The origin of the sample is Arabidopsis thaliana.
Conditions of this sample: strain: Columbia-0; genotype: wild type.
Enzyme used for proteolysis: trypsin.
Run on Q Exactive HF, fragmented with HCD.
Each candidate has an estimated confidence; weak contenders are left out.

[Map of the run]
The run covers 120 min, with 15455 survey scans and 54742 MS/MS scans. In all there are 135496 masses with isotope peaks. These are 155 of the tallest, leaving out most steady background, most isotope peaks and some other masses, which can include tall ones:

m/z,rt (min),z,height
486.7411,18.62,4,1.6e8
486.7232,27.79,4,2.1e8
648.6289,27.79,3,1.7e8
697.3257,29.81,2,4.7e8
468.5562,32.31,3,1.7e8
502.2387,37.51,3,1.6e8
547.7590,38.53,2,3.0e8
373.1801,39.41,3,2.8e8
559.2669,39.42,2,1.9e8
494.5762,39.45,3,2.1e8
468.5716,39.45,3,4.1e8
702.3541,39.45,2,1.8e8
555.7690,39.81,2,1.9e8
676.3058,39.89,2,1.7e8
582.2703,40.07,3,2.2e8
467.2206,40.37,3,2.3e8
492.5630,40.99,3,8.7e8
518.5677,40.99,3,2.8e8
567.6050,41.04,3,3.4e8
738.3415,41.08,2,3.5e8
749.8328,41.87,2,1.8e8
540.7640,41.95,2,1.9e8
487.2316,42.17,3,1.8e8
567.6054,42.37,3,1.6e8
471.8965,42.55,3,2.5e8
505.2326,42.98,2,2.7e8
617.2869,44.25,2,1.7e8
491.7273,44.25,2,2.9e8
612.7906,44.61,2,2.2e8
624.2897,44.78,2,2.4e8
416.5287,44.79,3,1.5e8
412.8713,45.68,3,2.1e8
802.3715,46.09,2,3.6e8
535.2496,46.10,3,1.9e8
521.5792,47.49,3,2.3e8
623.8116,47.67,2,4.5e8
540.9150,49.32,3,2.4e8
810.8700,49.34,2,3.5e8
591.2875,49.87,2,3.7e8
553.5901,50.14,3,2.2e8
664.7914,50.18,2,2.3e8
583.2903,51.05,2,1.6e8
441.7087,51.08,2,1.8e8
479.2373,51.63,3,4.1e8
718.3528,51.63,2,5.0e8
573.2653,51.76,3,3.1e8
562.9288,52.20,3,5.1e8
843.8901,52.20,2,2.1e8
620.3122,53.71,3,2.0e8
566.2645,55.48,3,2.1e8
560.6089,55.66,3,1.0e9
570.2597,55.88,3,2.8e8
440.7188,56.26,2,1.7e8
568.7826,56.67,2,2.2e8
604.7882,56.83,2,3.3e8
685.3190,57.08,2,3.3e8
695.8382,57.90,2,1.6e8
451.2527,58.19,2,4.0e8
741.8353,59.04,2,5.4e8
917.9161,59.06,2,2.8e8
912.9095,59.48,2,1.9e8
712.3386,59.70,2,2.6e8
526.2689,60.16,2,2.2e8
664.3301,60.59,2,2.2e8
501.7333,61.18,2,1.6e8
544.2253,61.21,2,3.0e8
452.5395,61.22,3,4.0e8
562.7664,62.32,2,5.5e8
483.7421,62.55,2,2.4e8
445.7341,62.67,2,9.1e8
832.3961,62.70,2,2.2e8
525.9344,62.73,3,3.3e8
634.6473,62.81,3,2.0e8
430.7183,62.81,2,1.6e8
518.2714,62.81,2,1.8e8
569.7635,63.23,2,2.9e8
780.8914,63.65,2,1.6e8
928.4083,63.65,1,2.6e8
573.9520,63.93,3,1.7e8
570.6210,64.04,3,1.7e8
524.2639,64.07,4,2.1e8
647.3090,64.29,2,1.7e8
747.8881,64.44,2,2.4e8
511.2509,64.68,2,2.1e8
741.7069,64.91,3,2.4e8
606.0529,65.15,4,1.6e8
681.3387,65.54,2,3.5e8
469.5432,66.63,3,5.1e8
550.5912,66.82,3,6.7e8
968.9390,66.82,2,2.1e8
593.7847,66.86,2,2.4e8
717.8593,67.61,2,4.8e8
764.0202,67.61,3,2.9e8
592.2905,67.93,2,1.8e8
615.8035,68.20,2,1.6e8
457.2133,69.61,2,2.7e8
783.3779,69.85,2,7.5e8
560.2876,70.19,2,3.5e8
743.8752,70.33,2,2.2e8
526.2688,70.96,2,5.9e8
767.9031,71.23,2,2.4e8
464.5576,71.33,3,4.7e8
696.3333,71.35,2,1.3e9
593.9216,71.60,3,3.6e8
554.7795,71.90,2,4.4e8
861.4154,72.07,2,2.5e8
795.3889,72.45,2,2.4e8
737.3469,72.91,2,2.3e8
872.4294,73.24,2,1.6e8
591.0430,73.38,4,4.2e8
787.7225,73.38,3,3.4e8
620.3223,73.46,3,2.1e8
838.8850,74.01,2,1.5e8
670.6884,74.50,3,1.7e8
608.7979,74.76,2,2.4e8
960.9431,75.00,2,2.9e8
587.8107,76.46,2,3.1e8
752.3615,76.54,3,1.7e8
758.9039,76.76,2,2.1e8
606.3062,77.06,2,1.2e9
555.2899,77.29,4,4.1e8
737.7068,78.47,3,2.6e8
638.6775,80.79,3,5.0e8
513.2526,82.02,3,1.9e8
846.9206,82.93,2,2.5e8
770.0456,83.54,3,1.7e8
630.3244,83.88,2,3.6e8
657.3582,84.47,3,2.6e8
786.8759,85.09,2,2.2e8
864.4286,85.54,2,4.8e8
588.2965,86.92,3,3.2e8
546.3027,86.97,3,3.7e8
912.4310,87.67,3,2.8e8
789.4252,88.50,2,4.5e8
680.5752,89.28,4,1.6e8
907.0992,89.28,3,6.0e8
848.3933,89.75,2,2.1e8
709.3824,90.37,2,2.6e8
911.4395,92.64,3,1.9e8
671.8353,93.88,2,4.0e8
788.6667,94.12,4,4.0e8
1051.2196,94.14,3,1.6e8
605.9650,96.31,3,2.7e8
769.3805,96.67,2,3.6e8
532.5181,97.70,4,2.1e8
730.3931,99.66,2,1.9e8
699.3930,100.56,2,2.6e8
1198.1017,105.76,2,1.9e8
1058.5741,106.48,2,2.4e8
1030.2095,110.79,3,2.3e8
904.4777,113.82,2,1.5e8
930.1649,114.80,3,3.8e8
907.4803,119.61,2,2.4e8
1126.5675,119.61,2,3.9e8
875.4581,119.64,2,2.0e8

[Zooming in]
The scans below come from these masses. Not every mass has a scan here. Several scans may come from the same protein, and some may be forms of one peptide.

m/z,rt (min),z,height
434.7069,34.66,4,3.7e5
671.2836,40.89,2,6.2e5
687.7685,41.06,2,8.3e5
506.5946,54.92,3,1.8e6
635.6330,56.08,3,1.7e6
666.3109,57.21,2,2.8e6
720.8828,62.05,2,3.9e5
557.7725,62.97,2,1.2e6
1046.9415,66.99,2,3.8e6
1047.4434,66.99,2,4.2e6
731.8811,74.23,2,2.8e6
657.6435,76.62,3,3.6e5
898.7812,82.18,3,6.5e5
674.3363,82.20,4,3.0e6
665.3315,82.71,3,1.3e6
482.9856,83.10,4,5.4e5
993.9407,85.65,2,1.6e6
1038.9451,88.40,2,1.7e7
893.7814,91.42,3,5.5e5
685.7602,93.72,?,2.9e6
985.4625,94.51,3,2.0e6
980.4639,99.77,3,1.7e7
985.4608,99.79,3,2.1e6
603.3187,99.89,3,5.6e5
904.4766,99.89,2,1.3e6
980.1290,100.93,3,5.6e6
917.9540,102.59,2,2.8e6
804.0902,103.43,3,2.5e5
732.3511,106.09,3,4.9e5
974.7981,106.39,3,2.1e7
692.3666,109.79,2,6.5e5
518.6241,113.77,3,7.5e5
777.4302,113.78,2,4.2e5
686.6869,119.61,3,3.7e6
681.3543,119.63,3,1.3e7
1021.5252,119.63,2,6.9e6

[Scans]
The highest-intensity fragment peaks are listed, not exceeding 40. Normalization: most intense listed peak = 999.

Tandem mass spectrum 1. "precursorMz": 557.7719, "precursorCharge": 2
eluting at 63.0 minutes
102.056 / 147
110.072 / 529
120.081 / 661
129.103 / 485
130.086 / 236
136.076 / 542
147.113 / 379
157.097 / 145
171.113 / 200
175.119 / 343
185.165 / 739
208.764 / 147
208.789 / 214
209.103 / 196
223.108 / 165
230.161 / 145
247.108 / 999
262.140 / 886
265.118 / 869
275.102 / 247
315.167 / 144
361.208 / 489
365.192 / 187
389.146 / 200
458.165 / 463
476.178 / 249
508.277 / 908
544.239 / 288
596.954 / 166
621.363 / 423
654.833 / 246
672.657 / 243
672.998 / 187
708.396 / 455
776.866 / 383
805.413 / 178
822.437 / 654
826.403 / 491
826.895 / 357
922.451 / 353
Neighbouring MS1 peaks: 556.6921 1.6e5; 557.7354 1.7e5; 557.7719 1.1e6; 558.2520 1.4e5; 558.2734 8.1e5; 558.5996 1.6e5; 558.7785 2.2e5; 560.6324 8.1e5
Interpreted peaks: 102.056 is a1+ | 120.081 is immonium F | 129.103 is y1-H2O+ | 130.086 is y1-NH3+ | 136.076 is immonium Y | 147.113 is y1+ | 262.140 is y2+ | 265.118 is a2+ | 275.102 is b2-H2O+ | 315.167 is internal-NSL | 361.208 is y3+ | 389.146 is b3-H2O+ | 476.178 is b4-H2O+ | 508.277 is y4+ | 621.363 is y5+ | 708.396 is y6+ | 805.413 is y7-NH3+ | 822.437 is y7+
Candidate: EYNSLFVDK - high

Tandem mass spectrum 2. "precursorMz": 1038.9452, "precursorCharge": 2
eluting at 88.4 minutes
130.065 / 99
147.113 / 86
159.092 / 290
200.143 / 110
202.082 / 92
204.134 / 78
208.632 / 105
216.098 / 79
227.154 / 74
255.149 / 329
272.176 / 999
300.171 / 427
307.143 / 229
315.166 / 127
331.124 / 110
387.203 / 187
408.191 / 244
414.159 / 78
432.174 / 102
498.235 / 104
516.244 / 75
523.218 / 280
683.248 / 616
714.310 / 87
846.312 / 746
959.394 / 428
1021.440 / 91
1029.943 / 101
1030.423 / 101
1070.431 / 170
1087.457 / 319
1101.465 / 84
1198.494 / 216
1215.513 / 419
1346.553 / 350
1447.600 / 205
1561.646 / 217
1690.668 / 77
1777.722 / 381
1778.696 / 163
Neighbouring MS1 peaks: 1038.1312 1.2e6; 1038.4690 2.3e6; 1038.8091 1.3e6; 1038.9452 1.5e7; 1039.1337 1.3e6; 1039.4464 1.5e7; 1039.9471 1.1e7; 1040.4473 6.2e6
Interpreted peaks: 147.113 is y1+ | 159.092 is immonium W | 216.098 is internal-NT | 272.176 is a2+ | 300.171 is b2+ | 307.143 is y2+ | 331.124 is internal-SEN | 387.203 is b3+ | 408.191 is y3+ | 432.174 is internal-SENT | 498.235 is b4-H2O+ | 516.244 is b4+ | 523.218 is y4+ | 683.248 is y5+ | 714.310 is b6-NH3+ | 846.312 is y6+ | 959.394 is y7+ | 1029.943 is precursor-H2O++ | 1030.423 is precursor-NH3++ | 1070.431 is y8-NH3+ | 1087.457 is y8+ | 1101.465 is b9-NH3+ | 1198.494 is y9-NH3+ | 1215.513 is y9+ | 1346.553 is y10+ | 1447.600 is y11+ | 1561.646 is y12+ | 1777.722 is y14+
Candidate: WLSENTMQQLYC[Carbamidomethyl]DTC[Carbamidomethyl]K - high

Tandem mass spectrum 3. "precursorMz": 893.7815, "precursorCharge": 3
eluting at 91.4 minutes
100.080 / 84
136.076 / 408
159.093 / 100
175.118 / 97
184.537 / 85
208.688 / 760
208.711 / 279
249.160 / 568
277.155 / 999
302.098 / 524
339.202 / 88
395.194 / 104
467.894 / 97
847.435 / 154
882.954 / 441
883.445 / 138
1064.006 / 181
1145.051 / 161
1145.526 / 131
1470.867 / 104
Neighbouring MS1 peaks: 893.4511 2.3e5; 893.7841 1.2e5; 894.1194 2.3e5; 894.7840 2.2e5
Interpreted peaks: 136.076 is immonium Y | 175.118 is y1+ | 249.160 is a2+ | 277.155 is b2+ | 847.435 is y14++ | 882.954 is y15++ | 1145.051 is y19++
Candidate: YLIYDM[Oxidation]VAINGQSVVERPFYER isolated at M+1 - low

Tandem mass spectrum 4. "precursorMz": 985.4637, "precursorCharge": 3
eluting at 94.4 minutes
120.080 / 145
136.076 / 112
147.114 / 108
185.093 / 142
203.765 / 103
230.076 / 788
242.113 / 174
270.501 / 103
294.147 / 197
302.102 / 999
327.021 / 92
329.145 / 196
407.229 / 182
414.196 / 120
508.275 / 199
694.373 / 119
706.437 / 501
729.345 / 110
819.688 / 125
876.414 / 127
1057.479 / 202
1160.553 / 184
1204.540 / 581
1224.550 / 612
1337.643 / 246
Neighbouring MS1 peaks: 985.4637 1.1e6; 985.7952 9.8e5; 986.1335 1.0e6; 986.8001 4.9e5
Interpreted peaks: 120.080 is immonium F | 147.114 is y1+ | 185.093 is internal-PS | 230.076 is b2+ | 294.147 is y2+ | 329.145 is b3+ | 407.229 is y3+ | 414.196 is internal-PSTQ | 508.275 is y4+ | 1057.479 is b9+ | 1160.553 is y10-CH4SO+ | 1204.540 is b10+ | 1224.550 is y10+ | 1337.643 is y11+
Candidate: DNVPFHTVM[Oxidation]FPSTQLGTEENWTLM[Oxidation]K - fairly high

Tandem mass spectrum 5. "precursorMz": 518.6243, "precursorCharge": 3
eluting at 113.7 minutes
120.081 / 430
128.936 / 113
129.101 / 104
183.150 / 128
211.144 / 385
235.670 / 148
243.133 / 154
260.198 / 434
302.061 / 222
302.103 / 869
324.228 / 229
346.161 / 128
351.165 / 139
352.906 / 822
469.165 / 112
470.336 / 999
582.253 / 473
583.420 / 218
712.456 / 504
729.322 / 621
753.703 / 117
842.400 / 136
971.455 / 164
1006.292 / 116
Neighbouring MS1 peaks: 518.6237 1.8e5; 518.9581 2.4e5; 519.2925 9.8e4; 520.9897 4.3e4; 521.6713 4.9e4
Interpreted peaks: 120.081 is immonium F | 129.101 is y1-H2O+ | 183.150 is internal-LP-CO | 211.144 is internal-LP | 235.670 is y4++ | 243.133 is internal-IE | 260.198 is y2+ | 324.228 is internal-LPL | 469.165 is b4+ | 470.336 is y4+ | 582.253 is b5+ | 583.420 is y5+ | 712.456 is y6+ | 729.322 is b6+ | 842.400 is b7+ | 971.455 is b8+
Candidate: DTDHLFIELPLLK - high

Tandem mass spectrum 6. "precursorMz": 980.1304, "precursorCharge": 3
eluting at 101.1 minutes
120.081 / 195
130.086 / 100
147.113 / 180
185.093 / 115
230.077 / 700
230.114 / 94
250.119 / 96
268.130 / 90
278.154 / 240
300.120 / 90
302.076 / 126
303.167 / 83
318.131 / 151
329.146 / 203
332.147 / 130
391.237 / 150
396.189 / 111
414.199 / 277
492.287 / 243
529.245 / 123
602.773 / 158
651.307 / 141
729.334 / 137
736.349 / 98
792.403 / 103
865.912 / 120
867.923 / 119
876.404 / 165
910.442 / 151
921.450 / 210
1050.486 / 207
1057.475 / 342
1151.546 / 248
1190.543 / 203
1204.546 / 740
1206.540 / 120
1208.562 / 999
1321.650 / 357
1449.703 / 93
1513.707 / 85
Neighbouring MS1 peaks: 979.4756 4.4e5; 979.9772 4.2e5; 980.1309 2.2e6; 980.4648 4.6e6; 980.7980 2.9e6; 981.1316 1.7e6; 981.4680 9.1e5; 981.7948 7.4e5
Relative to scan 4, the neutral mass is about 16.00 Da lighter. The peaks in common include that scan's b2+, b3+, b9+, b10+ and y1+. Moved by the same mass: that scan's y2+ to 278.154, y3+ to 391.237, y4+ to 492.287, y10+ to 1208.562, y11+ to 1321.650.
Interpreted peaks: 120.081 is immonium F | 130.086 is y1-NH3+ | 147.113 is y1+ | 185.093 is internal-PS | 230.077 is b2+ | 230.114 is internal-TQ | 278.154 is y2+ | 329.146 is b3+ | 391.237 is y3+ | 414.199 is internal-PSTQ | 492.287 is y4+ | 529.245 is b9++ | 602.773 is b10++ | 651.307 is b11++ | 729.334 is internal-PFHTVM[Oxidation] | 792.403 is y6+ | 865.912 is b15++ | 867.923 is y15++ | 910.442 is b8+ | 921.450 is y7+ | 1050.486 is y8+ | 1057.475 is b9+ | 1151.546 is y9+ | 1190.543 is y10-H2O+ | 1204.546 is b10+ | 1208.562 is y10+ | 1321.650 is y11+ | 1449.703 is y12+
Candidate: DNVPFHTVM[Oxidation]FPSTQLGTEENWTLMK - high

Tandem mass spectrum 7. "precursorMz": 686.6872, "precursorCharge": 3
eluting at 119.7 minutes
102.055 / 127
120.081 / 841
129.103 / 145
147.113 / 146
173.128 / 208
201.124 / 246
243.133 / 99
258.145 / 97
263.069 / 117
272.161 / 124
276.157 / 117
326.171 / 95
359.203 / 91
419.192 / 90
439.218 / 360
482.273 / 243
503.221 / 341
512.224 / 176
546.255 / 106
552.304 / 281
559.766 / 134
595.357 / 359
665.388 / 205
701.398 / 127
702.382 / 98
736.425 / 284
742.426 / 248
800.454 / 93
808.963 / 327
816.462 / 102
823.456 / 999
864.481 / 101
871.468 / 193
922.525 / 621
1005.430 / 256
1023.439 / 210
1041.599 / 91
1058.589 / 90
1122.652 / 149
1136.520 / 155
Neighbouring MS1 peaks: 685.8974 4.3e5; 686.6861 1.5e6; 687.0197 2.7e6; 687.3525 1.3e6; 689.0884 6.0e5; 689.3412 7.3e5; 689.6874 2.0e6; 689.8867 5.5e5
Interpreted peaks: 102.055 is immonium E | 120.081 is immonium F | 129.103 is y1-H2O+ | 147.113 is y1+ | 173.128 is internal-SL-CO | 201.124 is internal-SL | 258.145 is y2-H2O+ | 263.069 is b2+ | 272.161 is internal-ASL | 276.157 is y2+ | 439.218 is y3+ | 503.221 is b9-H2O++ | 512.224 is b9++ | 546.255 is internal-PETFA | 552.304 is y4+ | 559.766 is b10-H2O++ | 665.388 is y5+ | 736.425 is y6+ | 823.456 is y7+ | 922.525 is y8+ | 1005.430 is b9-H2O+ | 1023.439 is b9+ | 1122.652 is y10+ | 1136.520 is b10+
Candidate: DM[Oxidation]KPETFASLVSAILYEK - high
Probably co-isolated: RLPDLFEEQPDLLHQLVTQLSPR, 4+, precursor 686.87. Ions: 359.203 is y3+ | 482.273 is b4+ | 595.357 is b5+ | 701.398 is y6+ | 742.426 is b6+ | 871.468 is b7+ | 1041.599 is y9+

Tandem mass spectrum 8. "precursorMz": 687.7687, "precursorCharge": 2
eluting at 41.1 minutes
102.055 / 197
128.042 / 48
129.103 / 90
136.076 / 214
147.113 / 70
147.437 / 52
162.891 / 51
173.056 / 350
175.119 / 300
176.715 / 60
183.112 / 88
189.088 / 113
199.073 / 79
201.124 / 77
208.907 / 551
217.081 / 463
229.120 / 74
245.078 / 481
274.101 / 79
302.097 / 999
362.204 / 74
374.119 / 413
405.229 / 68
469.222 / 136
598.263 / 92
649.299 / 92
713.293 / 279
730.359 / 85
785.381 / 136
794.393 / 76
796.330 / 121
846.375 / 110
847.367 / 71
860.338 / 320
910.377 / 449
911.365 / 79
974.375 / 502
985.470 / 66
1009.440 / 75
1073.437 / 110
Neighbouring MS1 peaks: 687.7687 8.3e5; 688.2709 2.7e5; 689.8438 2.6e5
Interpreted peaks: 102.055 is immonium E | 173.056 is b2+ | 175.119 is y1+ | 201.124 is internal-EV-CO | 217.081 is internal-DE-CO | 229.120 is internal-EV | 245.078 is internal-DE | 274.101 is a3+ | 302.097 is b3+ | 469.222 is y3+ | 598.263 is y4+ | 649.299 is y5-CH4SO+ | 713.293 is y5+ | 796.330 is y6-CH4SO+ | 860.338 is y6+ | 910.377 is y7-CH4SO+ | 974.375 is y7+ | 1009.440 is y8-CH4SO+ | 1073.437 is y8+
Candidate: DGEVNM[Oxidation]DEFM[Oxidation]R - high

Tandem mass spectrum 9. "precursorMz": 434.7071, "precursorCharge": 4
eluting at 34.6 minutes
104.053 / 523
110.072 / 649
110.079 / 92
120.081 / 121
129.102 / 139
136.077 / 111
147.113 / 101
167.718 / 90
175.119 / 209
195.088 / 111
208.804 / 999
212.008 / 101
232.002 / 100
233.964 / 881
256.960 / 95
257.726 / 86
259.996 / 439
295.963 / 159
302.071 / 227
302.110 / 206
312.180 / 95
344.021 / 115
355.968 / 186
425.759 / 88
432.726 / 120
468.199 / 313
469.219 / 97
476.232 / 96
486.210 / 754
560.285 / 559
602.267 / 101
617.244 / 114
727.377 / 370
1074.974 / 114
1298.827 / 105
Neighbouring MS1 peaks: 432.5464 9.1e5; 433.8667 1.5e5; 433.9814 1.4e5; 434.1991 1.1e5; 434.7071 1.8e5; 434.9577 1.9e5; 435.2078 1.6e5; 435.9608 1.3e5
Interpreted peaks: 104.053 is immonium M | 110.072 is immonium H | 120.081 is immonium F | 175.119 is y1+ | 195.088 is b2+ | 312.180 is y2+ | 432.726 is y8++ | 468.199 is b5-H2O+ | 486.210 is b5+ | 560.285 is y11++ | 617.244 is b6+ | 727.377 is y7+
Candidate: HGFSGMPASHGASLSHR - fairly high

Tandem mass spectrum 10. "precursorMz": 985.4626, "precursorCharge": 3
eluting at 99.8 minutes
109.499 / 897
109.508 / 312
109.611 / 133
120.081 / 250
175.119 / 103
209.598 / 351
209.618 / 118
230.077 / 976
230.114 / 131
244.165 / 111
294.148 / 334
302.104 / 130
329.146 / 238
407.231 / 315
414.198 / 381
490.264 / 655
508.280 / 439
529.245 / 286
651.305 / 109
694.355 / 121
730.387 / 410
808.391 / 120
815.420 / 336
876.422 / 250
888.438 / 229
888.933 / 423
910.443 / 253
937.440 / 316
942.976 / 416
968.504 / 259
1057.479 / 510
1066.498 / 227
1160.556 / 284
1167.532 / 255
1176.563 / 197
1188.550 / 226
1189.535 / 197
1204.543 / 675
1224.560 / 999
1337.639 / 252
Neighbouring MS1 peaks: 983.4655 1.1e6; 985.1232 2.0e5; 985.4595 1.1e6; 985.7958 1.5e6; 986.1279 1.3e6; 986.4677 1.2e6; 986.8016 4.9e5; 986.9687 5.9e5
Same precursor as scan 4, but 5 min later. Shared peaks include that scan's b3+, b9+, b10+, y2+, y3+, y4+, y10+ and y11+.
Interpreted peaks: 120.081 is immonium F | 230.077 is b2+ | 230.114 is internal-TQ | 294.148 is y2+ | 329.146 is b3+ | 407.231 is y3+ | 414.198 is internal-PSTQ | 490.264 is y4-H2O+ | 508.280 is y4+ | 529.245 is b9++ | 651.305 is b11++ | 694.355 is y5+ | 808.391 is y6+ | 910.443 is b8+ | 937.440 is y7+ | 1057.479 is b9+ | 1066.498 is y8+ | 1160.556 is y10-CH4SO+ | 1167.532 is y9+ | 1204.543 is b10+ | 1224.560 is y10+ | 1337.639 is y11+
Candidate: DNVPFHTVM[Oxidation]FPSTQLGTEENWTLM[Oxidation]K - high

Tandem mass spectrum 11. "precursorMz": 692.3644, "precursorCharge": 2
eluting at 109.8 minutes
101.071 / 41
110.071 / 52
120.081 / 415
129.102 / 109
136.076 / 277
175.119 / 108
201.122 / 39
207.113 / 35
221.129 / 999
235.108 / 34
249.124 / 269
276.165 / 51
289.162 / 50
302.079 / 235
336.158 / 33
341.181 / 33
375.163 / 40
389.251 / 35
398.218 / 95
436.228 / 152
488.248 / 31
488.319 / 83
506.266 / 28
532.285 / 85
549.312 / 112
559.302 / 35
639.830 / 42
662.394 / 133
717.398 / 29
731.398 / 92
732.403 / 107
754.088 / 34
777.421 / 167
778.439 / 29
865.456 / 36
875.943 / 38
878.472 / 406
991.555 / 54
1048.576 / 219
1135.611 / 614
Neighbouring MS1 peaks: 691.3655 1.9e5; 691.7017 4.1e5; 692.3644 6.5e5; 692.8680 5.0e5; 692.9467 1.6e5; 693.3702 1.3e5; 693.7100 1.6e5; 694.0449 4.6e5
Interpreted peaks: 120.081 is immonium F | 175.119 is y1+ | 207.113 is internal-FS-CO | 221.129 is a2+ | 235.108 is internal-FS | 249.124 is b2+ | 289.162 is y2+ | 336.158 is b3+ | 375.163 is b4-H2O+ | 436.228 is y3+ | 488.248 is b5-H2O+ | 506.266 is b5+ | 532.285 is y4-NH3+ | 549.312 is y4+ | 559.302 is y10-H2O++ | 662.394 is y5+ | 777.421 is y6+ | 878.472 is y7+ | 991.555 is y8+ | 1048.576 is y9+ | 1135.611 is y10+
Candidate: TFSGLTDLLFNR - high

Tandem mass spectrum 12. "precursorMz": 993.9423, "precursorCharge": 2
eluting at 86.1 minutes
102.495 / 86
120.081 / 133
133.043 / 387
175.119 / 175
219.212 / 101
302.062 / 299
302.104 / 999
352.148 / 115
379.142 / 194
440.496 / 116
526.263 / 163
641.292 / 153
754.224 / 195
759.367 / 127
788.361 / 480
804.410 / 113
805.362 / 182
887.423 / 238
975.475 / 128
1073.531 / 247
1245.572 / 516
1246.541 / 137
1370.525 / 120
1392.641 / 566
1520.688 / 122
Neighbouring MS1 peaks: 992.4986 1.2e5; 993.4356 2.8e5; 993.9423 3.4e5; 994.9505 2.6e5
Interpreted peaks: 120.081 is immonium F | 133.043 is immonium C(cam) | 175.119 is y1+ | 352.148 is internal-TSY | 379.142 is b3+ | 526.263 is y4+ | 641.292 is y5+ | 788.361 is y6+ | 887.423 is y7+ | 1073.531 is y9+ | 1245.572 is y11+ | 1392.641 is y12+ | 1520.688 is y13+
Candidate: FAC[Carbamidomethyl]SQFGDSVVFDTSYR isolated at M+1 - high

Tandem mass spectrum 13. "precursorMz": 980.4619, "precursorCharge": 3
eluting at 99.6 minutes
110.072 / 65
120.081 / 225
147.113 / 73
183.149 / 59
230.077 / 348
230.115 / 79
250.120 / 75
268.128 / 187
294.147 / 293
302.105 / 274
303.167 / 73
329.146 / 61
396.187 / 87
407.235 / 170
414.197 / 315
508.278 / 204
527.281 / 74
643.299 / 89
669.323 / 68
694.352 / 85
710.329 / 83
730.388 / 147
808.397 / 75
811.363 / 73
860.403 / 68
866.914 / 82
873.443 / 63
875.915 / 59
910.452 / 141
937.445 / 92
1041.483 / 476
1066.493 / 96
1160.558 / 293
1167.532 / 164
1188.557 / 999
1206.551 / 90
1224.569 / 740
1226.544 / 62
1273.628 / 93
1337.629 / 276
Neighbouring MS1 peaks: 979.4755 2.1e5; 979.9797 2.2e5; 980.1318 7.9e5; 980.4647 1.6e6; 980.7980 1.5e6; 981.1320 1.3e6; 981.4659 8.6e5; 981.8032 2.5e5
Interpreted peaks: 110.072 is immonium H | 120.081 is immonium F | 147.113 is y1+ | 230.077 is b2+ | 230.115 is internal-TQ | 294.147 is y2+ | 329.146 is b3+ | 396.187 is y6-NH3++ | 407.235 is y3+ | 414.197 is internal-PSTQ | 508.278 is y4+ | 527.281 is internal-PSTQL | 643.299 is b11++ | 669.323 is y11++ | 694.352 is y5+ | 710.329 is b6+ | 808.397 is y6+ | 811.363 is b7+ | 866.914 is y15-H2O++ | 873.443 is y7-CH4SO+ | 875.915 is y15++ | 910.452 is b8+ | 937.445 is y7+ | 1041.483 is b9+ | 1066.493 is y8+ | 1160.558 is a10+ | 1167.532 is y9+ | 1188.557 is b10+ | 1206.551 is y10-H2O+ | 1224.569 is y10+ | 1337.629 is y11+
Candidate: DNVPFHTVMFPSTQLGTEENWTLM[Oxidation]K isolated at M+1 - high

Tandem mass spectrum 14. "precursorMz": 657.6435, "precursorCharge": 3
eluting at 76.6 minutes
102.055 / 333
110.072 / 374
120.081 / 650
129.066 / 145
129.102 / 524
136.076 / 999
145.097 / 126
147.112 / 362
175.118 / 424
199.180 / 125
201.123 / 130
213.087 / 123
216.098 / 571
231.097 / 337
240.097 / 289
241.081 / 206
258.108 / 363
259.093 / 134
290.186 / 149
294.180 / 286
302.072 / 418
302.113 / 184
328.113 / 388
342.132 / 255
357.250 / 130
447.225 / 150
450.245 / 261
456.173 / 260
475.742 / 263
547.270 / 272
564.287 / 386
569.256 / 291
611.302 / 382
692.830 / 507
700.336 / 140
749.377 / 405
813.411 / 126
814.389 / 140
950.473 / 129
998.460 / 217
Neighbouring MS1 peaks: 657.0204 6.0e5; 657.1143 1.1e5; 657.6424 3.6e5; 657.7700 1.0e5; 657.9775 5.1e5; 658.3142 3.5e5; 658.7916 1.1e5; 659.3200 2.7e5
Interpreted peaks: 102.055 is a1+ | 110.072 is immonium H | 120.081 is immonium F | 129.102 is y1-H2O+ | 136.076 is immonium Y | 147.112 is y1+ | 201.123 is internal-LS | 216.098 is internal-TN | 231.097 is a2+ | 241.081 is b2-H2O+ | 259.093 is b2+ | 294.180 is y2+ | 342.132 is b3-H2O+ | 456.173 is b4-H2O+ | 475.742 is y8++ | 569.256 is b5-H2O+ | 611.302 is y11++ | 692.830 is y12++ | 700.336 is y6+ | 749.377 is y13++ | 813.411 is y7+ | 950.473 is y8+
Candidate: EETNLYEAAHLSM[Oxidation]TAFK - high

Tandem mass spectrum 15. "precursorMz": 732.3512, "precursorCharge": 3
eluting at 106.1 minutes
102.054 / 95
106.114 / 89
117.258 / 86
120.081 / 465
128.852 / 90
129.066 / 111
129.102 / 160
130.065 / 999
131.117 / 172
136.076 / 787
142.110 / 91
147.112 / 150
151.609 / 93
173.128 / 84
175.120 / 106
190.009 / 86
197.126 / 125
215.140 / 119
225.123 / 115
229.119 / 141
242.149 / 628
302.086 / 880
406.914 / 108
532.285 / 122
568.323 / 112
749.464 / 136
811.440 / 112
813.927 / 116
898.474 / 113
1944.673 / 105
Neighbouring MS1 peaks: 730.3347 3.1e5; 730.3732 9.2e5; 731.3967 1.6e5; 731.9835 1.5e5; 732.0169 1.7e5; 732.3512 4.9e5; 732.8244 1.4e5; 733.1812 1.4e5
Interpreted peaks: no ion series assigned
Candidate: no confident match

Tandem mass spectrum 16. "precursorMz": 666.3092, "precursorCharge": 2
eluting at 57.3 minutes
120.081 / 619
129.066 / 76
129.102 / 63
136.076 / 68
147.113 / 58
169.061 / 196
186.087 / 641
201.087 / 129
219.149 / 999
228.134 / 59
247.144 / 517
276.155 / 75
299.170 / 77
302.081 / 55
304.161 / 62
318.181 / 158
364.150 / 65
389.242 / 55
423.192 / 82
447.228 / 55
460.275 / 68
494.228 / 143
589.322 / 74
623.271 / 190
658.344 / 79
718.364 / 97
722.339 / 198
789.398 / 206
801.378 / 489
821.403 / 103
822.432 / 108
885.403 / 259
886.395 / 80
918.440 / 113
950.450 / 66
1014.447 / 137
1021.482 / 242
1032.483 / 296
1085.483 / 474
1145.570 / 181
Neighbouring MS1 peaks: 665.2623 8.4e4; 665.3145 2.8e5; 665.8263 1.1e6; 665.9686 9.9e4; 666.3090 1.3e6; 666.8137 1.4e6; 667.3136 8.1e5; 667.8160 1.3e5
Interpreted peaks: 120.081 is immonium F | 129.102 is y1-H2O+ | 136.076 is immonium Y | 147.113 is y1+ | 201.087 is internal-AE | 219.149 is a2+ | 247.144 is b2+ | 276.155 is y2+ | 318.181 is b3+ | 364.150 is internal-AEY | 423.192 is y3+ | 447.228 is b4+ | 494.228 is y4+ | 623.271 is y5+ | 658.344 is y6-CH4SO+ | 722.339 is y6+ | 821.403 is y7-CH4SO+ | 885.403 is y7+ | 950.450 is y8-CH4SO+ | 1014.447 is y8+ | 1021.482 is y9-CH4SO+ | 1085.483 is y9+
Candidate: FVAEYVEAM[Oxidation]EK - fairly high
Probably co-isolated: GQINEAEEALEK, 2+, precursor 665.83. Ions: 186.087 is b2+ | 299.170 is b3+ | 389.242 is y3+ | 460.275 is y4+ | 589.322 is y5+ | 718.364 is y6+ | 789.398 is y7+ | 918.440 is y8+ | 1032.483 is y9+ | 1145.570 is y10+

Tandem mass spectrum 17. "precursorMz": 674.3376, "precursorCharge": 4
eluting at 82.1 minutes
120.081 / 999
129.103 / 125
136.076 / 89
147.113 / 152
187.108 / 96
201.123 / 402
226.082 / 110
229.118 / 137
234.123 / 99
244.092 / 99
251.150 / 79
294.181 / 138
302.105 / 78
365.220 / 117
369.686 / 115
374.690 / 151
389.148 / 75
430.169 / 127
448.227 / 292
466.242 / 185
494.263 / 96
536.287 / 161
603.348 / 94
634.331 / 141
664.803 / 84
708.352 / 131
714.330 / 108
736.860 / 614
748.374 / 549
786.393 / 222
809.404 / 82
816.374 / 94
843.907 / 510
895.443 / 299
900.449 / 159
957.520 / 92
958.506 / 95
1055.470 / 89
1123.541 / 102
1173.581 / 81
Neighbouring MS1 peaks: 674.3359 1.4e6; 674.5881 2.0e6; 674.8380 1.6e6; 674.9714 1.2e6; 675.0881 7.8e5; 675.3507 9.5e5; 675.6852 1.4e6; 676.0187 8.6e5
Interpreted peaks: 120.081 is immonium F | 129.103 is y1-H2O+ | 147.113 is y1+ | 201.123 is internal-LD-CO | 229.118 is internal-LD | 251.150 is b2+ | 294.181 is y2+ | 365.220 is y3+ | 374.690 is b8++ | 448.227 is b9++ | 466.242 is b5+ | 494.263 is y4+ | 634.331 is b7+ | 708.352 is y13++ | 736.860 is y14++ | 748.374 is b8+ | 786.393 is y15++ | 843.907 is y16++ | 895.443 is b9+ | 900.449 is y17++ | 957.520 is y8+ | 1123.541 is b11+ | 1173.581 is y10+
Candidate: LHGGTPANFLDVGGNASEHQVVEAFK - high

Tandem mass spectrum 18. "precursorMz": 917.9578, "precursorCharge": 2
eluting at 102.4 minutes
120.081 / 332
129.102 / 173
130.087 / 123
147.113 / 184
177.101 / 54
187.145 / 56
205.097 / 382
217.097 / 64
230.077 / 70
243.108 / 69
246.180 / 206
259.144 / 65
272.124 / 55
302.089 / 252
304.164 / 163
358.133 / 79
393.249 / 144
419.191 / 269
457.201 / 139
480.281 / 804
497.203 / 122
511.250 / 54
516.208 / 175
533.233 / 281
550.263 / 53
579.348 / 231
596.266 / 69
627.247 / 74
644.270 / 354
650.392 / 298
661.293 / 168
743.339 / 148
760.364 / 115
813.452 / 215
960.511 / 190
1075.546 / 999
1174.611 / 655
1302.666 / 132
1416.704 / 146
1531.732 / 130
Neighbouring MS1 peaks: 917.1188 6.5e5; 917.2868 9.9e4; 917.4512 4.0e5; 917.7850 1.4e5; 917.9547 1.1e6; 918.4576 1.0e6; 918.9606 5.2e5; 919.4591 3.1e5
Interpreted peaks: 120.081 is immonium F | 129.102 is y1-H2O+ | 130.087 is y1-NH3+ | 147.113 is y1+ | 177.101 is a2+ | 205.097 is b2+ | 230.077 is internal-DN | 243.108 is internal-NQ | 246.180 is y2+ | 272.124 is internal-GVD | 304.164 is b3+ | 358.133 is internal-DNQ | 393.249 is y3+ | 419.191 is b4+ | 457.201 is internal-VDNQ | 480.281 is y4+ | 497.203 is internal-DFYA | 516.208 is b5-NH3+ | 533.233 is b5+ | 579.348 is y5+ | 644.270 is b6-NH3+ | 650.392 is y6+ | 661.293 is b6+ | 743.339 is b7-NH3+ | 760.364 is b7+ | 813.452 is y7+ | 960.511 is y8+ | 1075.546 is y9+ | 1174.611 is y10+ | 1302.666 is y11+ | 1416.704 is y12+ | 1531.732 is y13+
Candidate: FGVDNQVDFYAVSFVK - high

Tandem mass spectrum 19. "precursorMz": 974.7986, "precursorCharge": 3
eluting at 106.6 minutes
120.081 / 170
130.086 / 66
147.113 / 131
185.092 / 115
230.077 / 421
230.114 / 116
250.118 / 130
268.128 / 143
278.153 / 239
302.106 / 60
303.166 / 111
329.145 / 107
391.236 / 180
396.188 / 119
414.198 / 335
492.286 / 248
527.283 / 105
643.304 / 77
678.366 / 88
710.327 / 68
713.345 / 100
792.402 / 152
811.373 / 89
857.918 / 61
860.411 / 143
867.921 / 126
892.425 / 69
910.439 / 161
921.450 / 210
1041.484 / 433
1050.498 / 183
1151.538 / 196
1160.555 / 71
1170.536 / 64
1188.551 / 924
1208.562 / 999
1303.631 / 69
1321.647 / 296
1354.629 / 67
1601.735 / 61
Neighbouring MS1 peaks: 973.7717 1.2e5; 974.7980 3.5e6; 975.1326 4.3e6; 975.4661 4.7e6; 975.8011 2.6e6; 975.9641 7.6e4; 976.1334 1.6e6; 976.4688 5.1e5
Relative to scan 6, the neutral mass is about 16.00 Da lighter. Recurring here: scan 6's y4+, y6+, y7+, y8+, y9+, y10+, y11+ and y15++. Moved by the same mass, divided by the ion's charge: scan 6's b9+ to 1041.484, b10+ to 1188.551, b11++ to 643.304, b15++ to 857.918.
Interpreted peaks: 120.081 is immonium F | 130.086 is y1-NH3+ | 147.113 is y1+ | 185.092 is internal-PS | 230.077 is b2+ | 230.114 is internal-TQ | 278.153 is y2+ | 329.145 is b3+ | 391.236 is y3+ | 414.198 is internal-PSTQ | 492.286 is y4+ | 527.283 is internal-PSTQL | 643.304 is b11++ | 678.366 is y5+ | 710.327 is b6+ | 713.345 is internal-PFHTVM | 792.402 is y6+ | 811.373 is b7+ | 857.918 is b15++ | 867.921 is y15++ | 892.425 is b8-H2O+ | 910.439 is b8+ | 921.450 is y7+ | 1041.484 is b9+ | 1050.498 is y8+ | 1151.538 is y9+ | 1160.555 is a10+ | 1170.536 is b10-H2O+ | 1188.551 is b10+ | 1208.562 is y10+ | 1303.631 is y11-H2O+ | 1321.647 is y11+ | 1354.629 is b12-H2O+ | 1601.735 is b14+
Candidate: DNVPFHTVMFPSTQLGTEENWTLMK - high

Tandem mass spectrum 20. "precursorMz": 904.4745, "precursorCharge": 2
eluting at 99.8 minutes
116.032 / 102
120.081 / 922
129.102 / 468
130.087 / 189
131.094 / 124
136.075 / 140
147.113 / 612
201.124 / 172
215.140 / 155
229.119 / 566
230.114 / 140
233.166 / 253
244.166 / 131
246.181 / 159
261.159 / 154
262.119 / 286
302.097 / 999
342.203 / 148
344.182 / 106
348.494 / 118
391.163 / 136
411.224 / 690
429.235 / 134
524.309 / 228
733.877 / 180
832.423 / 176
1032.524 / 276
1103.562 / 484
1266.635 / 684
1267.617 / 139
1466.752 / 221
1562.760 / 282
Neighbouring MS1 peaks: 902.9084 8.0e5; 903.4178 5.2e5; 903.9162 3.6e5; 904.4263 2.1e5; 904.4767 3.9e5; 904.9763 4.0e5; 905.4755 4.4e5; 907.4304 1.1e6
Interpreted peaks: 129.102 is y1-H2O+ | 130.087 is y1-NH3+ | 136.075 is immonium Y | 147.113 is y1+ | 201.124 is a2+ | 229.119 is b2+ | 246.181 is y2+ | 342.203 is b3+ | 411.224 is b4-H2O+ | 429.235 is b4+ | 524.309 is b5-H2O+ | 733.877 is y13++ | 832.423 is y7+ | 1032.524 is y9+ | 1103.562 is y10+ | 1266.635 is y11+ | 1466.752 is y13+ | 1562.760 is b14+
Candidate: DLLSIYASLGREDEVK - high

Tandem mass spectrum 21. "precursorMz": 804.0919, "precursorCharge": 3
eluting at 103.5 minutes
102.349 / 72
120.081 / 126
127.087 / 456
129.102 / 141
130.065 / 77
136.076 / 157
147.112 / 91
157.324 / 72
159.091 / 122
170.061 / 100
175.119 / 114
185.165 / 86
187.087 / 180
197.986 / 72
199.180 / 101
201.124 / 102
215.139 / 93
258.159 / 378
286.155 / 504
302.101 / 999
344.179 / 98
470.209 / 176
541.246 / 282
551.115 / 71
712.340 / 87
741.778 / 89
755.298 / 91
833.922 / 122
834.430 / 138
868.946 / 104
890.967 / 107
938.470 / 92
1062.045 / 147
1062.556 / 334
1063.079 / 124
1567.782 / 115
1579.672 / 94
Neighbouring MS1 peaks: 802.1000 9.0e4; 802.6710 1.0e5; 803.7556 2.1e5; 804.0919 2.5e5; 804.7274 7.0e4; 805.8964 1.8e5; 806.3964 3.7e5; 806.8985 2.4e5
Interpreted peaks: 129.102 is y1-H2O+ | 136.076 is immonium Y | 147.112 is y1+ | 159.091 is immonium W | 258.159 is a2+ | 286.155 is b2+ | 344.179 is internal-ETL | 470.209 is y3+ | 541.246 is y4+ | 833.922 is y14++ | 834.430 is y14++ 13C | 1062.045 is y18++ | 1567.782 is y13+
Candidate: VWETLLVDLNTKENLVAC[Carbamidomethyl]YK isolated at M+2 - fairly high

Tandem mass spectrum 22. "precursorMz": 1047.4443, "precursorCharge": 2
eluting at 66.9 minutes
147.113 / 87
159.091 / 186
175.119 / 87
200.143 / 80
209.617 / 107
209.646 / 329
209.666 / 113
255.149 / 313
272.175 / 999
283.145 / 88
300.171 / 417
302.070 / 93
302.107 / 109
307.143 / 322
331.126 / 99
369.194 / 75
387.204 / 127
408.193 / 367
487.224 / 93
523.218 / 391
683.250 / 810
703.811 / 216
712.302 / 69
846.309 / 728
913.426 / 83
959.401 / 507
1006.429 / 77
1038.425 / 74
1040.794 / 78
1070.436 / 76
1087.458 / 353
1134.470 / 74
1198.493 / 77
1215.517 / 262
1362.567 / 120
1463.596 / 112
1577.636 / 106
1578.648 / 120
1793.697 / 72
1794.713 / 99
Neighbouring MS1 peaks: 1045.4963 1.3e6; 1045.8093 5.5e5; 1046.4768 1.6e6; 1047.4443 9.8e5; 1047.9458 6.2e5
Interpreted peaks: 147.113 is y1+ | 159.091 is immonium W | 272.175 is a2+ | 300.171 is b2+ | 307.143 is y2+ | 331.126 is internal-SEN | 369.194 is b3-H2O+ | 387.204 is b3+ | 408.193 is y3+ | 523.218 is y4+ | 683.250 is y5+ | 846.309 is y6+ | 959.401 is y7+ | 1006.429 is b8+ | 1038.425 is precursor-NH3++ | 1070.436 is y8-NH3+ | 1087.458 is y8+ | 1198.493 is y9-NH3+ | 1215.517 is y9+ | 1362.567 is y10+ | 1463.596 is y11+ | 1577.636 is y12+ | 1578.648 is y12+ 13C | 1793.697 is y14+ | 1794.713 is y14+ 13C
Candidate: WLSENTM[Oxidation]QQLYC[Carbamidomethyl]DTC[Carbamidomethyl]K isolated at M+1 - high

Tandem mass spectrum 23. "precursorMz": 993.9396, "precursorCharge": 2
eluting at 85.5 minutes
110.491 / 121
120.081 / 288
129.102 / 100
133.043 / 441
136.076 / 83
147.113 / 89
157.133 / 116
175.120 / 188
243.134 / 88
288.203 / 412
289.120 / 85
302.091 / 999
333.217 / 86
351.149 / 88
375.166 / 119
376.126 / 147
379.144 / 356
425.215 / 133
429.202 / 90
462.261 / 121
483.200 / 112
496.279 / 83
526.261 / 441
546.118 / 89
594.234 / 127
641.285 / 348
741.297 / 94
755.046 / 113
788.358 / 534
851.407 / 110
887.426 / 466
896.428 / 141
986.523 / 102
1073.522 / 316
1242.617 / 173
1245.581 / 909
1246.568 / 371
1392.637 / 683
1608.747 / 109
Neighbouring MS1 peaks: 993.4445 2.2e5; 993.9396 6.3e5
Interpreted peaks: 120.081 is immonium F | 133.043 is immonium C(cam) | 136.076 is immonium Y | 175.120 is y1+ | 351.149 is a3+ | 376.126 is internal-C[Carbamidomethyl]SQ | 379.144 is b3+ | 425.215 is y3+ | 526.261 is y4+ | 594.234 is b5+ | 641.285 is y5+ | 741.297 is b6+ | 788.358 is y6+ | 887.426 is y7+ | 1073.522 is y9+ | 1245.581 is y11+ | 1392.637 is y12+
Candidate: FAC[Carbamidomethyl]SQFGDSVVFDTSYR isolated at M+1 - high

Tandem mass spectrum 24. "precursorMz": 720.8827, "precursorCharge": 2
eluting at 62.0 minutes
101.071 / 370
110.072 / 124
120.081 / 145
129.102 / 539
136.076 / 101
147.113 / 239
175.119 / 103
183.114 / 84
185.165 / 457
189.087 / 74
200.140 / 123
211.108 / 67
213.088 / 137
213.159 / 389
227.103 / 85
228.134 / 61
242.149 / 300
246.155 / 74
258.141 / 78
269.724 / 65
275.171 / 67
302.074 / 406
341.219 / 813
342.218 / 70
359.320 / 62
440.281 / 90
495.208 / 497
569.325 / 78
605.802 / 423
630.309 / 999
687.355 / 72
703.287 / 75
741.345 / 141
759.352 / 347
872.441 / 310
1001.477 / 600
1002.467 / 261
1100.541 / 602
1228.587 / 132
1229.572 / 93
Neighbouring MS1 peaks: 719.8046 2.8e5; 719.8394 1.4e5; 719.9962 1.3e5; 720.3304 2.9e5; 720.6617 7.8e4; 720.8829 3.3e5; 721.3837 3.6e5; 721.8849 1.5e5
Interpreted peaks: 101.071 is immonium Q | 129.102 is y1-H2O+ | 147.113 is y1+ | 185.165 is a2+ | 200.140 is internal-QV-CO | 213.159 is b2+ | 227.103 is internal-EP | 228.134 is internal-QV | 242.149 is internal-LQ | 258.141 is y2-NH3+ | 275.171 is y2+ | 341.219 is b3+ | 440.281 is b4+ | 569.325 is b5+ | 605.802 is y10-H2O++ | 630.309 is y5+ | 741.345 is y6-H2O+ | 759.352 is y6+ | 872.441 is y7+ | 1001.477 is y8+ | 1100.541 is y9+
Candidate: VLQVEIEPEQ[Deamidated]QK - fairly high or VLQVEIEPEQQ[Deamidated]K - very low

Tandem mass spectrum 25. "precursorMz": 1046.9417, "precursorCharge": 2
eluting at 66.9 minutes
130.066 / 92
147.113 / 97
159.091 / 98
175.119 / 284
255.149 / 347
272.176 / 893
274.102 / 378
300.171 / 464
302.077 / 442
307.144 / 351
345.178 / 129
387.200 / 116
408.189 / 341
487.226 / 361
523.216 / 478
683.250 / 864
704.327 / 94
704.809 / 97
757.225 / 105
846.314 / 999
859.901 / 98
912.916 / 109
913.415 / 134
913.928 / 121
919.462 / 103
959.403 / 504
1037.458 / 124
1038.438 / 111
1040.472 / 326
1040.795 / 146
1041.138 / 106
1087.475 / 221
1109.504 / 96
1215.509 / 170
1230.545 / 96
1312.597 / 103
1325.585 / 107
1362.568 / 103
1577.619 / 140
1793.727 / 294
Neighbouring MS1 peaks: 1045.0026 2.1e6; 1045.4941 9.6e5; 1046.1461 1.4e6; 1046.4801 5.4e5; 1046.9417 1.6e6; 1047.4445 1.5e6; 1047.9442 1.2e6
Relative to scan 2, this peptide measures about 15.99 Da heavier. Shared peaks include scan 2's y2+, y3+, y4+, y5+, y6+, y7+, y8+ and y9+. Moved by the same mass: that scan's y10+ to 1362.568, y12+ to 1577.619, y14+ to 1793.727.
Interpreted peaks: 147.113 is y1+ | 159.091 is immonium W | 272.176 is a2+ | 300.171 is b2+ | 307.144 is y2+ | 387.200 is b3+ | 408.189 is y3+ | 523.216 is y4+ | 683.250 is y5+ | 846.314 is y6+ | 959.403 is y7+ | 1038.438 is precursor-NH3++ | 1087.475 is y8+ | 1215.509 is y9+ | 1230.545 is b10-NH3+ | 1362.568 is y10+ | 1577.619 is y12+ | 1793.727 is y14+
Candidate: WLSENTM[Oxidation]QQLYC[Carbamidomethyl]DTC[Carbamidomethyl]K - high

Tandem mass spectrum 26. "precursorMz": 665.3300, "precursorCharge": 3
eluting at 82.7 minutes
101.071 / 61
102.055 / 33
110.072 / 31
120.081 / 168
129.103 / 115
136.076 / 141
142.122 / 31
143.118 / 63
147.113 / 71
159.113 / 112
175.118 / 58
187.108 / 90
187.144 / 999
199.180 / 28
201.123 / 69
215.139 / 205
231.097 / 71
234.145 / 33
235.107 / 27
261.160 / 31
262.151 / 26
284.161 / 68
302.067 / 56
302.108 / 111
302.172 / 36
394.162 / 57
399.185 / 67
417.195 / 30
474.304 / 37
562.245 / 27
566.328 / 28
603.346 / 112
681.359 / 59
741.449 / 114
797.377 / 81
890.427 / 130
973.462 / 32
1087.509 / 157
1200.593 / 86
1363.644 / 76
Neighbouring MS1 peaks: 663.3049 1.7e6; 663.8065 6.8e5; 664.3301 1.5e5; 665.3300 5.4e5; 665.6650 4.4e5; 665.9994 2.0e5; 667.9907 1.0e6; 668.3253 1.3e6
Interpreted peaks: 102.055 is immonium E | 120.081 is immonium F | 129.103 is y1-H2O+ | 136.076 is immonium Y | 147.113 is y1+ | 159.113 is internal-SV-CO | 187.108 is internal-SV | 187.144 is a2+ | 201.123 is internal-IS | 215.139 is b2+ | 231.097 is internal-TE | 234.145 is y2+ | 235.107 is internal-FS | 284.161 is b3-H2O+ | 302.172 is b3+ | 394.162 is internal-TEY | 566.328 is y5+ | 681.359 is y6+ | 797.377 is y13++ | 890.427 is y15++ | 973.462 is y8+ | 1087.509 is y9+ | 1200.593 is y10+ | 1363.644 is y11+
Candidate: TISVTEYLNYEDGKFSK - high

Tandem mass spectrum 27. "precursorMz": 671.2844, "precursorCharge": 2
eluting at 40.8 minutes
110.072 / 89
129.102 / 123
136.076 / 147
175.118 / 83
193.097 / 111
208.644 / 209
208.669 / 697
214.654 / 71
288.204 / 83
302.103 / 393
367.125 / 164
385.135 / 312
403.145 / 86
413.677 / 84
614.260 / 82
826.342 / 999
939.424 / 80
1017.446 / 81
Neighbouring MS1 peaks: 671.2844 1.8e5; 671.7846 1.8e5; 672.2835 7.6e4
Interpreted peaks: 129.102 is y1-H2O+ | 136.076 is immonium Y | 302.103 is b3+ | 385.135 is b4-H2O+ | 403.145 is b4+ | 413.677 is y7++ | 614.260 is y5+ | 826.342 is y7+ | 939.424 is y8+
Candidate: EDGTLPDSGC[Carbamidomethyl]YK - fairly high

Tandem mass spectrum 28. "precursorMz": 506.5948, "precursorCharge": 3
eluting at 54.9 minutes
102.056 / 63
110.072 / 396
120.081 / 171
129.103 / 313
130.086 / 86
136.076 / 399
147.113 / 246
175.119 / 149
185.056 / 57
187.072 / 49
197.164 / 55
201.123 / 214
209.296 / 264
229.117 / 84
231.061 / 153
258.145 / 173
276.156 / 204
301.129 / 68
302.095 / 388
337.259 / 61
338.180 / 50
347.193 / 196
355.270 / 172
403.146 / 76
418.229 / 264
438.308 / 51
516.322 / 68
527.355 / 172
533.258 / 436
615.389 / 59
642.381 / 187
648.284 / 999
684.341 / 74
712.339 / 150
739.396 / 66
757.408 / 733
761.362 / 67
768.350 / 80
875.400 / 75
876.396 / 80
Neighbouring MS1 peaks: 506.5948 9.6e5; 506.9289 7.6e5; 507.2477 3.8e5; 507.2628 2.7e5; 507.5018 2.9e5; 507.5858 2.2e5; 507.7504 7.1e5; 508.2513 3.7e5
Interpreted peaks: 102.056 is immonium E | 129.103 is y1-H2O+ | 130.086 is y1-NH3+ | 147.113 is y1+ | 187.072 is internal-AD | 201.123 is internal-DL-CO | 229.117 is internal-DL | 231.061 is internal-DD | 258.145 is y2-H2O+ | 276.156 is y2+ | 337.259 is b3-H2O+ | 347.193 is y3+ | 355.270 is b3+ | 403.146 is internal-TADD | 418.229 is y4+ | 438.308 is b4-H2O+ | 527.355 is b5+ | 533.258 is y5+ | 642.381 is b6+ | 648.284 is y6+ | 739.396 is b7-H2O+ | 757.408 is b7+ | 761.362 is y7+ | 876.396 is y8+
Candidate: KLITADDLDDAAEK - high

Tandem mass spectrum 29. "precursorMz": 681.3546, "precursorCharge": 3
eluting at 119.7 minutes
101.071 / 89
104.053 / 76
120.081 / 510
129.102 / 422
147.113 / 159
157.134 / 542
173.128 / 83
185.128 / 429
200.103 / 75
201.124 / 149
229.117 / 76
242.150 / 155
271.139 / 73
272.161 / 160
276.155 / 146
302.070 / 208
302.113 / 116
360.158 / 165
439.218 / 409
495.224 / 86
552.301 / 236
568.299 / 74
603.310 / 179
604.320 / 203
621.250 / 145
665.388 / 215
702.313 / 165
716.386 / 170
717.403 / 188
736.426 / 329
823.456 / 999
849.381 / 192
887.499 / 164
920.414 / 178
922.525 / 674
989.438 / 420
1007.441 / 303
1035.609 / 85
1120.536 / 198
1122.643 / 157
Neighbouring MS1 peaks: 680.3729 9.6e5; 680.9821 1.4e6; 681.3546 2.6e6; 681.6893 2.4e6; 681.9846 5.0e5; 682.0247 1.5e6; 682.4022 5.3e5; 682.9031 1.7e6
Compared with scan 7, this peptide measures about 16.00 Da lighter. Recurring here: scan 7's y2+, y3+, y4+, y5+, y6+, y7+, y8+ and y10+. Moved by the same mass: scan 7's b9+ to 1007.441, b10+ to 1120.536.
Interpreted peaks: 104.053 is immonium M | 120.081 is immonium F | 129.102 is y1-H2O+ | 147.113 is y1+ | 157.134 is internal-AI-CO | 173.128 is internal-SL-CO | 185.128 is internal-AI | 201.124 is internal-SL | 272.161 is internal-ASL | 276.155 is y2+ | 439.218 is y3+ | 495.224 is b9-H2O++ | 552.301 is y4+ | 665.388 is y5+ | 702.313 is b6+ | 736.426 is y6+ | 823.456 is y7+ | 849.381 is b7+ | 920.414 is b8+ | 922.525 is y8+ | 989.438 is b9-H2O+ | 1007.441 is b9+ | 1035.609 is y9+ | 1120.536 is b10+ | 1122.643 is y10+
Candidate: DMKPETFASLVSAILYEK - high

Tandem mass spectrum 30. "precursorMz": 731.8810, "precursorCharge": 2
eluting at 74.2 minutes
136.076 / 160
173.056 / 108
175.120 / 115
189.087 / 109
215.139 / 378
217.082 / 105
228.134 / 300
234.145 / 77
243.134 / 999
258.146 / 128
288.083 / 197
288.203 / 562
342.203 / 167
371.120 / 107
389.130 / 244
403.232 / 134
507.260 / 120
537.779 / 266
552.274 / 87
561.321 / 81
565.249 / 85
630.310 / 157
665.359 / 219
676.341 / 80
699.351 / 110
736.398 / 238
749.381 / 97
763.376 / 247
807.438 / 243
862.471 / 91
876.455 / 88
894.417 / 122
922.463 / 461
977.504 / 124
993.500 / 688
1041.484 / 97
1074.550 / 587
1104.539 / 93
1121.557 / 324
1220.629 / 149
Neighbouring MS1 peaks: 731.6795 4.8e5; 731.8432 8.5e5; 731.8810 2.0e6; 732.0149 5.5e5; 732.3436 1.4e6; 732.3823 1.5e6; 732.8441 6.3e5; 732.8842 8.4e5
Interpreted peaks: 136.076 is immonium Y | 175.120 is y1+ | 215.139 is a2+ | 228.134 is internal-VQ | 243.134 is b2+ | 288.203 is y2+ | 342.203 is b3+ | 403.232 is y3+ | 552.274 is y10-H2O++ | 665.359 is y5+ | 736.398 is y6+ | 807.438 is y7+ | 922.463 is y8+ | 993.500 is y9+ | 1104.539 is y10-NH3+ | 1121.557 is y10+ | 1220.629 is y11+
Candidate: LEVQADAAYVDLR - high
Probably co-isolated: HYLEGVGGDNSSTISDLC[Carbamidomethyl]LR, 3+, precursor 731.68. Ions: 561.321 is y4+ | 676.341 is y5+ | 699.351 is b6+ | 763.376 is y6+ | 977.504 is y8+

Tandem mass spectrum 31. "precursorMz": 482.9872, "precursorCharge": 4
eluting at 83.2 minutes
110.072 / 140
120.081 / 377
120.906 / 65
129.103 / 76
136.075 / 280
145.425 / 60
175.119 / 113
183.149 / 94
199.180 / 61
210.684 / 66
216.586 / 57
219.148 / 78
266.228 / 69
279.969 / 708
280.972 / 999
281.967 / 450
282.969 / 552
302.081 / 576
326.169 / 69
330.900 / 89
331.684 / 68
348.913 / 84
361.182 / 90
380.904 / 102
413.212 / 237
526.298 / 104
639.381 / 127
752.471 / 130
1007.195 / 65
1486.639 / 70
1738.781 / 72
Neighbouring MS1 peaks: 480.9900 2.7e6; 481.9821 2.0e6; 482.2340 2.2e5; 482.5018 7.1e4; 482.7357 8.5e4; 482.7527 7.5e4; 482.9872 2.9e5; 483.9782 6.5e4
Interpreted peaks: no ion series assigned
Candidate: unknown

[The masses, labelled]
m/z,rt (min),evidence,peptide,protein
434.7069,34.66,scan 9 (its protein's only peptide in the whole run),HGFSGMPASHGASLSHR,RPL3B (rests on one peptide)
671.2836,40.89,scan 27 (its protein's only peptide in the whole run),EDGTLPDSGC[Carbamidomethyl]YK,Uncharacterized protein (A0A5S9WRN4) (rests on one peptide)
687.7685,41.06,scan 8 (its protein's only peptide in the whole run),DGEVNM[Oxidation]DEFM[Oxidation]R,CML20 (rests on one peptide)
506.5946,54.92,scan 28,KLITADDLDDAAEK,At2g20420
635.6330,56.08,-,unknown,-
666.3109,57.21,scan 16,FVAEYVEAM[Oxidation]EK,At4g13780
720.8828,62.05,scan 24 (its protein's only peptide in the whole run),VLQVEIEPEQ[Deamidated]QK (site uncertain),PHT1-4 (rests on one peptide)
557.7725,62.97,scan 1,EYNSLFVDK,PKP3
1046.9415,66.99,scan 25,WLSENTM[Oxidation]QQLYC[Carbamidomethyl]DTC[Carbamidomethyl]K,At4g13780
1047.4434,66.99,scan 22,WLSENTM[Oxidation]QQLYC[Carbamidomethyl]DTC[Carbamidomethyl]K isolated at M+1,At4g13780
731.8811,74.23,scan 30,LEVQADAAYVDLR,T22E16.150
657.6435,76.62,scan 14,EETNLYEAAHLSM[Oxidation]TAFK,T22E16.150
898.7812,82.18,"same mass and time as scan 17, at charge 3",LHGGTPANFLDVGGNASEHQVVEAFK,At2g20420
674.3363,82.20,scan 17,LHGGTPANFLDVGGNASEHQVVEAFK,At2g20420
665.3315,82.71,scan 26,TISVTEYLNYEDGKFSK,At4g13780
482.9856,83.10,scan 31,unknown,-
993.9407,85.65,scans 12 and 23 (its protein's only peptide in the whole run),FAC[Carbamidomethyl]SQFGDSVVFDTSYR isolated at M+1,FRS12 (rests on one peptide)
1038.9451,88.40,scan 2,WLSENTMQQLYC[Carbamidomethyl]DTC[Carbamidomethyl]K,At4g13780
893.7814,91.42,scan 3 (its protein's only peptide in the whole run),YLIYDM[Oxidation]VAINGQSVVERPFYER isolated at M+1 (uncertain),"mRNA guanylyltransferase (F4IYM6), if the peptide is right (rests on one peptide)"
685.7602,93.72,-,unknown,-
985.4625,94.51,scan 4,DNVPFHTVM[Oxidation]FPSTQLGTEENWTLM[Oxidation]K,At4g13780
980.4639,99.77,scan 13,DNVPFHTVMFPSTQLGTEENWTLM[Oxidation]K isolated at M+1,At4g13780
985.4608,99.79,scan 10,DNVPFHTVM[Oxidation]FPSTQLGTEENWTLM[Oxidation]K,At4g13780
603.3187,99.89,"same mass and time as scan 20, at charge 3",DLLSIYASLGREDEVK,At1g80270
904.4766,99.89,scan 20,DLLSIYASLGREDEVK,At1g80270
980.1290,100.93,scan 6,DNVPFHTVM[Oxidation]FPSTQLGTEENWTLMK,At4g13780
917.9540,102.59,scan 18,FGVDNQVDFYAVSFVK,PKP3
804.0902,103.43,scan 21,VWETLLVDLNTKENLVAC[Carbamidomethyl]YK isolated at M+2,At4g13780
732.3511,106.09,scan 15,unknown,-
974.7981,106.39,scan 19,DNVPFHTVMFPSTQLGTEENWTLMK,At4g13780
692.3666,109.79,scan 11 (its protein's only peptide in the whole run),TFSGLTDLLFNR,MAP1D (rests on one peptide)
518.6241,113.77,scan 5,DTDHLFIELPLLK,At4g13780
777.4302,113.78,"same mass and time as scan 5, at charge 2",DTDHLFIELPLLK,At4g13780
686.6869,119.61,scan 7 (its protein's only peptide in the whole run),DM[Oxidation]KPETFASLVSAILYEK,PBC1 (or a close relative) (rests on one peptide)
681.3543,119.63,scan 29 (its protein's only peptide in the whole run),DMKPETFASLVSAILYEK,PBC1 (or a close relative) (rests on one peptide)
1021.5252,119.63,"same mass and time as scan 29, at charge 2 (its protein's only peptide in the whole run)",DMKPETFASLVSAILYEK,PBC1 (or a close relative) (rests on one peptide)

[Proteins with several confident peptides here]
- Scans 1 and 18: 2 peptides of Plastidial pyruvate kinase 3, chloroplastic (PKP3, Q93Z53). These scans cover residues 149-157 and 275-290 of its 571 residues.
- Scans 2, 4, 5, 6, 10, 13, 16, 19, 21, 22, 25 and 26: 6 peptides of Methionine--tRNA ligase, cytoplasmic (At4g13780, Q9SVN5). These scans cover residues 131-146, 201-213, 310-351, 450-460 and 756-775 of its 797 residues.
- Scans 14 and 30: 2 peptides of Uncharacterized protein T22E16.150 (T22E16.150, Q9M2T0). These scans cover residues 84-96 and 155-171 of its 194 residues.
- Scans 17 and 28: 2 peptides of Succinate--CoA ligase [ADP-forming] subunit beta, mitochondrial (At2g20420, O82662). These scans cover residues 312-337 and 401-414 of its 421 residues.